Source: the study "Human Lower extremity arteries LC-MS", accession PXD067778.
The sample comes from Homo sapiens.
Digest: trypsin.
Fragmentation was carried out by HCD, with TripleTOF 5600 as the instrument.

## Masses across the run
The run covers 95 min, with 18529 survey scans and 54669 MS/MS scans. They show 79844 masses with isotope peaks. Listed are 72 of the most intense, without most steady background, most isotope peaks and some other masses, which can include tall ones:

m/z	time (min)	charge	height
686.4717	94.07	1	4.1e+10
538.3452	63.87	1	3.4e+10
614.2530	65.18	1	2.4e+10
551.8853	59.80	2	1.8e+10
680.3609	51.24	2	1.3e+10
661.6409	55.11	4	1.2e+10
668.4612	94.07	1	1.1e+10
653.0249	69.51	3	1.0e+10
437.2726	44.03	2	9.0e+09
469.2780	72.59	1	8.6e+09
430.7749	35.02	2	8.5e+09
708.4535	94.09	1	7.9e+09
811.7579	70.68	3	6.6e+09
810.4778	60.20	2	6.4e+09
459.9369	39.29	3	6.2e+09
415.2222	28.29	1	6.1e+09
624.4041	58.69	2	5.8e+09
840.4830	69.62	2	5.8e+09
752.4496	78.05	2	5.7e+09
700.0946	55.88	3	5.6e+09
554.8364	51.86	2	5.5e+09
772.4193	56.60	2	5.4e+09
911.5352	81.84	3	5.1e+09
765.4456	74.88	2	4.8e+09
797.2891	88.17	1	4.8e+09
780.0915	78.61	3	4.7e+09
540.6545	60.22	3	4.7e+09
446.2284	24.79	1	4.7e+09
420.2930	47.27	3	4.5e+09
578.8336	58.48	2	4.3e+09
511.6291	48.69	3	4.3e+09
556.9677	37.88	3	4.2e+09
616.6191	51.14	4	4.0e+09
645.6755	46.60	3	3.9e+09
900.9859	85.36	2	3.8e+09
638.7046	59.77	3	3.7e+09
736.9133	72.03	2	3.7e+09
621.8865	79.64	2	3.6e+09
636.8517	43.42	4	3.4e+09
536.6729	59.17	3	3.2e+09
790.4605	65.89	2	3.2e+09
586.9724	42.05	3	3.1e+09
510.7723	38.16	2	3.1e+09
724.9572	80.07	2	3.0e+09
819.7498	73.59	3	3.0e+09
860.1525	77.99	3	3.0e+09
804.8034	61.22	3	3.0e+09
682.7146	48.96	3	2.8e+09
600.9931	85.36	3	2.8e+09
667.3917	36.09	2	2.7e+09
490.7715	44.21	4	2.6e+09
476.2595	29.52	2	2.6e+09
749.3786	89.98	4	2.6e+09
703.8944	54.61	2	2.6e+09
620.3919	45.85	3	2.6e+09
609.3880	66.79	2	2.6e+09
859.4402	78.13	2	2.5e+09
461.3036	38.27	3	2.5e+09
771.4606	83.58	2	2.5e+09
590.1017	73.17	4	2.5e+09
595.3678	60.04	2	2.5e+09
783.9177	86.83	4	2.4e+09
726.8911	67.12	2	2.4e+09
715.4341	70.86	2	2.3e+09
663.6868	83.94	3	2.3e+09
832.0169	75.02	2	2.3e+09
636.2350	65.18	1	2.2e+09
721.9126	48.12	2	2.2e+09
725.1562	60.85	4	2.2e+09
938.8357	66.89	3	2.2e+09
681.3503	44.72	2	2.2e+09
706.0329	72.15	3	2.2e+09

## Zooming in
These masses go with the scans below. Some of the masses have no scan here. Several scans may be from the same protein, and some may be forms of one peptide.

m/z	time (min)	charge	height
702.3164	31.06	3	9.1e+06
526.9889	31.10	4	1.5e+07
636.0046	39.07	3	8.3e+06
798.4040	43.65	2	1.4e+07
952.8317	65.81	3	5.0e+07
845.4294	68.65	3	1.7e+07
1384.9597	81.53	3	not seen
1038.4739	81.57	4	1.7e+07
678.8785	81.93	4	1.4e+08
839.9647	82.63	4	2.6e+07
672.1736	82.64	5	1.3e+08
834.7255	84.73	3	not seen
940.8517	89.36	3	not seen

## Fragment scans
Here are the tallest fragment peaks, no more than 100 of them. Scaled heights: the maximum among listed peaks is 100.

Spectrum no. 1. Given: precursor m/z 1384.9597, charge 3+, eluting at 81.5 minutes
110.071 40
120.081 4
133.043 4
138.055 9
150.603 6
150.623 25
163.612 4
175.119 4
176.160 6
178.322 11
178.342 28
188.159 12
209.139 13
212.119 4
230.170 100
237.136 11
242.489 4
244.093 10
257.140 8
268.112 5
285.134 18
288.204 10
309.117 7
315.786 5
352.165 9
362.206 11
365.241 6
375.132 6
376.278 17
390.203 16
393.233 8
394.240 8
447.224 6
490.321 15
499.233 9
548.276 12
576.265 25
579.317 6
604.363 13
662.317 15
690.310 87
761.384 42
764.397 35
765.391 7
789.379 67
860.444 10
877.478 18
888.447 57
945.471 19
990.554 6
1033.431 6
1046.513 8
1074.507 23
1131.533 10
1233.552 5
Fragment matches: 110.071 immonium H | 120.081 immonium F | 133.043 immonium C(cam) | 209.139 internal-HV-28 | 230.170 tag ion | 237.136 internal-HV | 244.093 internal-EN | 257.140 internal-FH-28 | 285.134 internal-FH | 352.165 internal-HVD | 362.206 a1 | 375.132 internal-MDQ | 376.278 y1 | 390.203 b1 | 447.224 b2 | 490.321 y2 | 499.233 internal-FHVD | 548.276 a3 | 576.265 b3 | 604.363 y3 | 662.317 a4 | 690.310 b4 | 761.384 a5 | 764.397 y4 | 789.379 b5 | 860.444 y5-17 | 877.478 y5 | 888.447 b6 | 945.471 b7 | 990.554 y6 | 1046.513 a8 | 1074.507 b8 | 1131.533 b9
Best match: (tmt)-C(cam)GENVVGEGTGC(cam)TAMDQVFHVDC(cam)FTC(cam)IIC(cam)NNK(tmt) at M+2, moderate, 65%; (tmt)-C(cam)GENVVGEGTGC(cam)TAMDQ(deam)VFHVDC(cam)FTC(cam)IIC(cam)NNK(tmt) at M+1, very low, 25%
Protein: Lipoma-preferred partner (LPP, Q93052)

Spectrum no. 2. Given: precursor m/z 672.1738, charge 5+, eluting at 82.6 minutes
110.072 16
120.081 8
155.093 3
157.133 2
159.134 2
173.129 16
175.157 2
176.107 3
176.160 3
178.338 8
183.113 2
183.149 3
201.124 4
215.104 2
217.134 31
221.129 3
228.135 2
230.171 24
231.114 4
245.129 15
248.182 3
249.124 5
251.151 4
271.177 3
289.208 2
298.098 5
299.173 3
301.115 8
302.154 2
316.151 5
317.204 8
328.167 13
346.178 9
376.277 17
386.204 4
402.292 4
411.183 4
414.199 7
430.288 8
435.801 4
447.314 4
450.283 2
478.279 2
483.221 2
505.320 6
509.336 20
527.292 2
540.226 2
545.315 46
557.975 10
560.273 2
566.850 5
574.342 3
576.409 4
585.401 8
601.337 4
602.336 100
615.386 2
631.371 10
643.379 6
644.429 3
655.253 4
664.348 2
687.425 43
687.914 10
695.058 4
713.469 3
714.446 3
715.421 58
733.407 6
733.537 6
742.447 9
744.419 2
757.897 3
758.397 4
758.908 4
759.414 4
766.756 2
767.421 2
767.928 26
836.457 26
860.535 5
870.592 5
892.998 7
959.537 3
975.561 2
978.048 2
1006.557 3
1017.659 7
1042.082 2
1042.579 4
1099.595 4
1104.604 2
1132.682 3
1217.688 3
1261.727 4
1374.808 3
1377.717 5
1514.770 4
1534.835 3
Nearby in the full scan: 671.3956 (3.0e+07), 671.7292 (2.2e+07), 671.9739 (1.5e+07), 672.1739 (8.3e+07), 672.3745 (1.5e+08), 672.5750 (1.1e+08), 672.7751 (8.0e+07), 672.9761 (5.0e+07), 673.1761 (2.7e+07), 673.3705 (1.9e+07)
Fragment matches: 110.072 immonium H | 120.081 immonium F | 173.129 internal-TV-28 | 183.113 internal-TV-18 | 201.124 internal-TV | 215.104 internal-VD | 217.134 internal-PF-28 | 221.129 internal-FT-28 | 228.135 internal-GGL | 230.171 tag ion | 231.114 internal-FT-18 | 245.129 internal-PF | 249.124 internal-FT | 251.151 internal-IH | 289.208 a1 | 298.098 internal-HC(cam) | 299.173 internal-AGGL | 301.115 internal-DAGG | 316.151 internal-TVD | 317.204 b1 | 328.167 internal-PFT-18 | 346.178 internal-PFT | 376.277 y1 | 402.292 a2 | 411.183 internal-IHC(cam) | 430.288 b2 | 435.801 y3^2 | 509.336 y4^2 | 540.226 internal-HC(cam)IE | 545.315 b3 | 557.975 y9^3 | 560.273 internal-PFTVD | 566.850 y5^2 | 574.342 a4 | 602.336 b4 | 631.371 y6^2 | 687.425 a5 | 687.914 y7^2 | 695.058 y14^3 | 715.421 b5 | 733.407 y15^3 | 733.537 y2 | 759.414 y8-17^2 | 767.928 y8^2 | 836.457 y9^2 | 870.592 y3 | 892.998 y10^2 | 959.537 b7 | 978.048 y12^2 | 1006.557 y13^2 | 1017.659 y4 | 1042.082 y14^2 | 1042.579 b8-18 | 1099.595 y15^2 | 1132.682 y5 | 1261.727 y6 | 1374.808 y7 | 1534.835 y8
Best match: (tmt)-SLDGIPFTVDAGGLIHC(cam)IEDFHK(tmt)K(tmt), very high, 99%
Protein: Lipoma-preferred partner (LPP, Q93052)

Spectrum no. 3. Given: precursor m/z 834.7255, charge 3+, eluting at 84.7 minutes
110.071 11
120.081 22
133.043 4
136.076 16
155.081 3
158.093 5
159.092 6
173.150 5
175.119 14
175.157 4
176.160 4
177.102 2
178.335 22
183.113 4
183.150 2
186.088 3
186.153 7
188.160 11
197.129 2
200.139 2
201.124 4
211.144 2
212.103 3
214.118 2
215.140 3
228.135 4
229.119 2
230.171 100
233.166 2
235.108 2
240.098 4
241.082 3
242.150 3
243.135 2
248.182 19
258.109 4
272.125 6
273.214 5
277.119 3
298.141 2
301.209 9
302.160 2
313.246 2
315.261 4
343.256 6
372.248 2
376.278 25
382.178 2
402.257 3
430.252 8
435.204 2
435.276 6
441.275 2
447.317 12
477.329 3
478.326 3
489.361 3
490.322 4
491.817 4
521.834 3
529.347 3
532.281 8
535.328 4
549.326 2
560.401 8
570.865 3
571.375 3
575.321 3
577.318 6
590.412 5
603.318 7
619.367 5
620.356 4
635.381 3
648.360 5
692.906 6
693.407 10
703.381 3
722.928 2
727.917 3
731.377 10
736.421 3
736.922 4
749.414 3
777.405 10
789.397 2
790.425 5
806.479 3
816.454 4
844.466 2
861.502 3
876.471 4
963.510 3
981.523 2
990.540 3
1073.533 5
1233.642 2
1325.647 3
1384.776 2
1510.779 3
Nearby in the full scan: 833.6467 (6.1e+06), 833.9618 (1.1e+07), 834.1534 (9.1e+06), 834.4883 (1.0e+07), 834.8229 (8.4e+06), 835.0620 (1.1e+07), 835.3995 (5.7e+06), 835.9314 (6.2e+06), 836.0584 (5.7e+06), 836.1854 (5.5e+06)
Fragment matches: 120.081 immonium F | 133.043 immonium C(cam) | 136.076 immonium Y | 228.135 y2-18 | 229.119 y2-17 | 230.171 tag ion | 273.214 a1 | 301.209 b1 | 372.248 b2 | 532.281 b3 | 575.321 a4 | 603.318 b4 | 703.381 a5 | 731.377 b5 | 844.466 b6 | 1073.533 b8
Best match: (tmt)-AAC(cam)AQLNDFLQEYGTQGC(cam)QV, high, 90%
Protein: Complement C4-A (C4A, P0C0L4) (or a close relative)

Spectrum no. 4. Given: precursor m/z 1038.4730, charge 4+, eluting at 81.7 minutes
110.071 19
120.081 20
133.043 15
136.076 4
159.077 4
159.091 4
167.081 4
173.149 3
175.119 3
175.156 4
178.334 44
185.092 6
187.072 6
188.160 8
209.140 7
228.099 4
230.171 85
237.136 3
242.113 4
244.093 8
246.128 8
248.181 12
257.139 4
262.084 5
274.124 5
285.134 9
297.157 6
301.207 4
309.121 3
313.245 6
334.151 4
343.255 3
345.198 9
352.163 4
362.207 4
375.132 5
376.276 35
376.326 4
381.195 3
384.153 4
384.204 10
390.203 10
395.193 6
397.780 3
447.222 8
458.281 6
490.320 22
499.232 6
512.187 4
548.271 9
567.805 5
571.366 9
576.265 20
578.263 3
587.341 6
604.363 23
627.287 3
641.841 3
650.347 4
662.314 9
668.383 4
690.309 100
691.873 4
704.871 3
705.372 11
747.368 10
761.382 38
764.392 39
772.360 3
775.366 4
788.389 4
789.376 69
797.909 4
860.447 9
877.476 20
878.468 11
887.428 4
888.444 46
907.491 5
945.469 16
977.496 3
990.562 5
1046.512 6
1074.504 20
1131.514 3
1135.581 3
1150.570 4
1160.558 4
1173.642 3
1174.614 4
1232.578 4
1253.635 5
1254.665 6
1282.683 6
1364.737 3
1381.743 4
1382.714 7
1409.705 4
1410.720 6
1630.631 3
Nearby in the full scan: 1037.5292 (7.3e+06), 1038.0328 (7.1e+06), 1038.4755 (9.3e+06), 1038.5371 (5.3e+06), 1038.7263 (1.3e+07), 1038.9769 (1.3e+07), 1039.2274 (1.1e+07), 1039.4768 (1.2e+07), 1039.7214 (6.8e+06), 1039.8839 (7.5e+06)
Fragment matches: 110.071 immonium H | 120.081 immonium F | 133.043 immonium C(cam) | 159.077 internal-GT | 187.072 internal-GE | 209.140 internal-HV-28 | 230.171 tag ion | 237.136 internal-HV | 244.093 internal-EN | 246.128 internal-C(cam)I-28 | 257.139 internal-FH-28 | 262.084 internal-C(cam)T | 274.124 internal-C(cam)I | 285.134 internal-FH | 352.163 internal-HVD | 362.207 a1 | 375.132 internal-MDQ | 376.276 y1 | 384.204 internal-VFH | 390.203 b1 | 447.222 b2 | 490.320 y2 | 499.232 internal-FHVD | 548.271 a3 | 576.265 b3 | 587.341 y3-17 | 604.363 y3 | 662.314 a4 | 690.309 b4 | 747.368 y4-17 | 761.382 a5 | 764.392 y4 | 789.376 b5 | 860.447 y5-17 | 877.476 y5 | 888.444 b6 | 945.469 b7 | 990.562 y6 | 1046.512 a8 | 1074.504 b8 | 1232.578 b10
Best match: (tmt)-C(cam)GENVVGEGTGC(cam)TAMDQVFHVDC(cam)FTC(cam)IIC(cam)NNK(tmt), very high, 99%
Protein: Lipoma-preferred partner (LPP, Q93052)

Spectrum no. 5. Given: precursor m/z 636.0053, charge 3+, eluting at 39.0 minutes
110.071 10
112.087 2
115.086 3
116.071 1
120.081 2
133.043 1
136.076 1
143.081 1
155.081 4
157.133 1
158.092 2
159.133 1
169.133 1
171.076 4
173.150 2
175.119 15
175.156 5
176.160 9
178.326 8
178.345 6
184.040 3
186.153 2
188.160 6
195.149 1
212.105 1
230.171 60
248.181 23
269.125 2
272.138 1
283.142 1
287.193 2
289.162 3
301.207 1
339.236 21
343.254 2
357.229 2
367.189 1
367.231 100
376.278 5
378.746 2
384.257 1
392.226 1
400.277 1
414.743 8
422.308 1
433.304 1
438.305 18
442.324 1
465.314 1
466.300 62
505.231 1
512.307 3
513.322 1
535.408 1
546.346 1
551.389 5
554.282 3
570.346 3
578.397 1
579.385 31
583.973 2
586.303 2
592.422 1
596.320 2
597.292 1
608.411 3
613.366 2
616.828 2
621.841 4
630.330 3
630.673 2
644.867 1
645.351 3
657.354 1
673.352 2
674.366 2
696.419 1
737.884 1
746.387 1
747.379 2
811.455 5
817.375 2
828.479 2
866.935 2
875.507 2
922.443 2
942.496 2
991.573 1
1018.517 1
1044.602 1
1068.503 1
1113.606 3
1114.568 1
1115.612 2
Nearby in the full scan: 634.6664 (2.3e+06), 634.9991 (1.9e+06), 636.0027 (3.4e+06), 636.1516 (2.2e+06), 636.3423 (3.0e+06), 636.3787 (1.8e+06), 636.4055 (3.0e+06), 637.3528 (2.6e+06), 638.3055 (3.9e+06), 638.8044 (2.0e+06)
Fragment matches: 112.087 immonium R-17 | 133.043 immonium C(cam) | 158.092 y1-17 | 175.119 y1 | 230.171 tag ion | 343.254 b1 | 357.229 b4^2 | 414.743 b5^2 | 442.324 b2 | 586.303 y5-17 | 616.828 b8^2 | 630.330 precursor-17^3 | 674.366 y6 | 696.419 b4-17 | 811.455 b5-17 | 817.375 y7-17 | 828.479 b5 | 942.496 b6-17
Best match: (tmt)-IVRDDMLC(cam)AGNTRR, high, 90%
Protein: Tryptase beta-2 (TPSB2, P20231) (or a close relative)

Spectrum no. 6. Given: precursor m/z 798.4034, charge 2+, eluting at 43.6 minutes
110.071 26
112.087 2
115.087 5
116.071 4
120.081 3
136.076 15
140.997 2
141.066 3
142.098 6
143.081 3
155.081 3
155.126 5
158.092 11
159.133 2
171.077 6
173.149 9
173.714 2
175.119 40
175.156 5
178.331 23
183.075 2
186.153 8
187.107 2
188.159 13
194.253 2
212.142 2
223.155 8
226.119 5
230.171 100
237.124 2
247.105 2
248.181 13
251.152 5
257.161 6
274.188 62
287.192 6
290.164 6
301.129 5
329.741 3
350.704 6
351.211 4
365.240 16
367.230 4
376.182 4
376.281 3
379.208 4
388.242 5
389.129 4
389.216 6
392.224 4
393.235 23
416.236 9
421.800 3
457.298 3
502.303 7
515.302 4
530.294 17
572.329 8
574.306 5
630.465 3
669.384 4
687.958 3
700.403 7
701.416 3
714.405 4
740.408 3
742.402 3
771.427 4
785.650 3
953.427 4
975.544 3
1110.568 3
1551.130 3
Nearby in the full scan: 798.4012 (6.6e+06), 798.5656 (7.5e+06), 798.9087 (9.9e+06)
Fragment matches: 110.071 immonium H | 112.087 immonium R-17 | 136.076 immonium Y | 158.092 y1-17 | 175.119 y1 | 230.171 tag ion | 257.161 y2-17 | 274.188 y2 | 365.240 a1 | 379.208 internal-HLGA | 389.129 internal-TGDD | 389.216 y3 | 393.235 b1 | 502.303 a2 | 530.294 b2 | 700.403 b4 | 771.427 b5 | 953.427 y9
Best match: (tmt)-YHLGAYTGDDVR, very high, 99%
Protein: Tryptase beta-2 (TPSB2, P20231) (or a close relative)

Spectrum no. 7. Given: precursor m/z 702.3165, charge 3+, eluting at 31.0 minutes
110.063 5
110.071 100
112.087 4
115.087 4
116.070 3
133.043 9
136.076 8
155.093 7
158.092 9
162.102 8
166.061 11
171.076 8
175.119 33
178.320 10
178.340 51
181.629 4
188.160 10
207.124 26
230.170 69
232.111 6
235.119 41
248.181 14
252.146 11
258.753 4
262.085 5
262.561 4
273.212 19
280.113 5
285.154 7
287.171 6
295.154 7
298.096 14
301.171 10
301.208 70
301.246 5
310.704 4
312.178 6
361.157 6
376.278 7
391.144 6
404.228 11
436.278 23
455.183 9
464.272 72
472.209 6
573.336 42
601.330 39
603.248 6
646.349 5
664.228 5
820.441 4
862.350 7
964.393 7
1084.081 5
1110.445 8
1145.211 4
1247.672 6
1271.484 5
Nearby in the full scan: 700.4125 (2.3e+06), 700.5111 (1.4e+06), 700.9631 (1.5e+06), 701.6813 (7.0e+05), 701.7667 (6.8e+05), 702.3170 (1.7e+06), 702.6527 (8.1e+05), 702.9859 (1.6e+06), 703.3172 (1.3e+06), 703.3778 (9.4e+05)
Fragment matches: 110.071 immonium H | 112.087 immonium R-17 | 133.043 immonium C(cam) | 136.076 immonium Y | 158.092 y1-17 | 175.119 y1 | 207.124 internal-HP-28 | 230.170 tag ion | 235.119 internal-HP | 262.085 internal-TC(cam) | 273.212 a1 | 295.154 y2-17 | 298.096 internal-HC(cam) | 301.171 b3^2 | 301.208 b1 | 312.178 y2 | 361.157 internal-TC(cam)V | 391.144 internal-C(cam)VM | 436.278 a2 | 455.183 y3-17 | 464.272 b2 | 472.209 y3 | 573.336 a3 | 601.330 b3 | 603.248 y4 | 862.350 y6
Best match: (tmt)-AYHPHC(cam)FTC(cam)VMC(cam)HR, very high, 99%
Protein: Lipoma-preferred partner (LPP, Q93052)

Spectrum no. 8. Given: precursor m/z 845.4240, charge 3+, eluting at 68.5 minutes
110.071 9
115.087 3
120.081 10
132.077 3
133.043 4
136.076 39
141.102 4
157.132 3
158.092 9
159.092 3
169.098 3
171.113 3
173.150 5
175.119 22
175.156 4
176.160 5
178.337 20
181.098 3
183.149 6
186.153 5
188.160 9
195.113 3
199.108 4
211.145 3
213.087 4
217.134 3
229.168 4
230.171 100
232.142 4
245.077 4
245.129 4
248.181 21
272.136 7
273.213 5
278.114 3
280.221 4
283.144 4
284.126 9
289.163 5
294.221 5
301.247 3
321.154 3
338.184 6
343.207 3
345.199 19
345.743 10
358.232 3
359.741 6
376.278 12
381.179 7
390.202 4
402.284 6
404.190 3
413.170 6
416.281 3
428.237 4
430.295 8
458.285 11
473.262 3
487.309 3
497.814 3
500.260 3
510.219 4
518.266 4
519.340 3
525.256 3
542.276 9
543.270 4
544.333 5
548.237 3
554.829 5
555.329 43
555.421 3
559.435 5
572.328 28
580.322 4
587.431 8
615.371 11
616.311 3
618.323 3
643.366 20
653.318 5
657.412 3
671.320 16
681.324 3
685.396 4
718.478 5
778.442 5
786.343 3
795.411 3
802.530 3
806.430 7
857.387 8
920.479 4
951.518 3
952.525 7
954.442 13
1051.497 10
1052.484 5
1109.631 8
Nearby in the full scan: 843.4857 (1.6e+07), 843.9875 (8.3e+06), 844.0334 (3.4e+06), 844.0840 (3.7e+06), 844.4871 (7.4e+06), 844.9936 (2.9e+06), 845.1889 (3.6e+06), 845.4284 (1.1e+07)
Fragment matches: 120.081 immonium F | 136.076 immonium Y | 158.092 y1-17 | 175.119 y1 | 230.171 tag ion | 232.142 y2 | 284.126 internal-PAD | 294.221 b1^2 | 359.741 b2^2 | 381.179 internal-PPAD | 413.170 internal-PADE | 416.281 b3^2 | 497.814 b4^2 | 525.256 y4-17 | 542.276 y4 | 555.329 b5^2 | 559.435 a1 | 587.431 b1 | 653.318 y5-18 | 671.320 y5 | 718.478 b2 | 786.343 y6 | 857.387 y7 | 954.442 y8 | 1051.497 y9
Best match: (tmt)-K(tmt)MLYDMENPPADEYFGR, very high, 99%
Protein: Lipoma-preferred partner (LPP, Q93052)

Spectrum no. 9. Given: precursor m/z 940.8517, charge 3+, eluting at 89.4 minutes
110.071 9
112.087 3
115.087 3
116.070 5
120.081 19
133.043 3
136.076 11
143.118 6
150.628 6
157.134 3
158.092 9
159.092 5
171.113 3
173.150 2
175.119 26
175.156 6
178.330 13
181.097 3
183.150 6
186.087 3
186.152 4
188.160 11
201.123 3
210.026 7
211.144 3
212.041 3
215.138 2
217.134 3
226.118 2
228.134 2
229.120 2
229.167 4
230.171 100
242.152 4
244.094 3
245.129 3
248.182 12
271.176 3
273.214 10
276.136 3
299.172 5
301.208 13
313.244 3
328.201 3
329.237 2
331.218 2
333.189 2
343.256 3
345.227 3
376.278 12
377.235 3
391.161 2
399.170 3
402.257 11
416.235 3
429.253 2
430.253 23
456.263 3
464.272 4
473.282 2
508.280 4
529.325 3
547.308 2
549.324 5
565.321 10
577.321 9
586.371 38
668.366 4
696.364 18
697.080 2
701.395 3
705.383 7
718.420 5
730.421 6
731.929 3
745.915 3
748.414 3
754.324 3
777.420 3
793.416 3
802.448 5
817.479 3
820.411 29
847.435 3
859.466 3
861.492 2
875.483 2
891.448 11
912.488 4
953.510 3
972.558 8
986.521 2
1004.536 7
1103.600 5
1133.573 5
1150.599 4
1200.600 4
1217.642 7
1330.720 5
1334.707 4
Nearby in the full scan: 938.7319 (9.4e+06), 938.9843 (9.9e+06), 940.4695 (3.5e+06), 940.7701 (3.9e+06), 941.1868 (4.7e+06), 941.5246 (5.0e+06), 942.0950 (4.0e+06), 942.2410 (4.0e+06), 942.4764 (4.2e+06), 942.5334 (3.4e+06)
Fragment matches: 112.087 immonium R-17 | 120.081 immonium F | 143.118 internal-GI-28 | 158.092 y1-17 | 171.113 internal-GI | 175.119 y1 | 186.087 internal-QG | 201.123 internal-DL-28 | 228.134 internal-LN | 229.120 internal-DL | 230.171 tag ion | 242.152 internal-LQ | 244.094 internal-QD | 271.176 y2-17 | 273.214 a1 | 276.136 internal-FQ | 299.172 internal-LQG | 301.208 b1 | 328.201 y3-17 | 345.227 y3 | 391.161 internal-FQD | 402.257 a2 | 430.253 b2 | 456.263 y4-17 | 473.282 y4 | 549.324 a3 | 577.321 b3 | 586.371 y5 | 701.395 y6 | 705.383 b4 | 745.915 b9^2 | 802.448 y7 | 820.411 b5 | 891.448 b6 | 953.510 b13^2 | 972.558 y9 | 986.521 b7-18 | 1004.536 b7 | 1103.600 y10 | 1133.573 b8 | 1200.600 y11-17 | 1217.642 y11 | 1330.720 y12
Best match: (tmt)-AEFQDALEK(tmt)LNMGITDLQGLR, very high, 99%
Protein: Complement C4-A (C4A, P0C0L4) (or a close relative)

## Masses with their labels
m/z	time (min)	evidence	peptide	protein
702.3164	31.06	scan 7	(tmt)-AYHPHC(cam)FTC(cam)VMC(cam)HR	LPP
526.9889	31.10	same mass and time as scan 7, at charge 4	(tmt)-AYHPHC(cam)FTC(cam)VMC(cam)HR	LPP
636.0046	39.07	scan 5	(tmt)-IVRDDMLC(cam)AGNTRR	TPSB2 (or a close relative)
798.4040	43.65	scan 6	(tmt)-YHLGAYTGDDVR	TPSB2 (or a close relative)
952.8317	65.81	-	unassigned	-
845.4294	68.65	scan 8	(tmt)-K(tmt)MLYDMENPPADEYFGR	LPP
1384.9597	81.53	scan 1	(tmt)-C(cam)GENVVGEGTGC(cam)TAMDQVFHVDC(cam)FTC(cam)IIC(cam)NNK(tmt) at M+2 (uncertain)	LPP
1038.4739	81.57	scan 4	(tmt)-C(cam)GENVVGEGTGC(cam)TAMDQVFHVDC(cam)FTC(cam)IIC(cam)NNK(tmt)	LPP
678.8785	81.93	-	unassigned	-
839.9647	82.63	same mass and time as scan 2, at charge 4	(tmt)-SLDGIPFTVDAGGLIHC(cam)IEDFHK(tmt)K(tmt)	LPP
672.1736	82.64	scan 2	(tmt)-SLDGIPFTVDAGGLIHC(cam)IEDFHK(tmt)K(tmt)	LPP
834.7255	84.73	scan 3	(tmt)-AAC(cam)AQLNDFLQEYGTQGC(cam)QV	C4A (or a close relative)
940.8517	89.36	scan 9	(tmt)-AEFQDALEK(tmt)LNMGITDLQGLR	C4A (or a close relative)

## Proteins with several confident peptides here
- Scans 1, 2, 4, 7 and 8: 4 peptides of Lipoma-preferred partner (LPP, Q93052). These scans cover residues 399-415, 419-450 and 494-531 of its 612 residues.
- Scans 3 and 9: 2 peptides of Complement C4-A (C4A, P0C0L4). These scans cover residues 317-337 and 1725-1744 of its 1744 residues. Each could also come from a close relative.
- Scans 5 and 6: 2 peptides of Tryptase beta-2 (TPSB2, P20231). These scans cover residues 192-217 of its 275 residues. Each could also come from a close relative.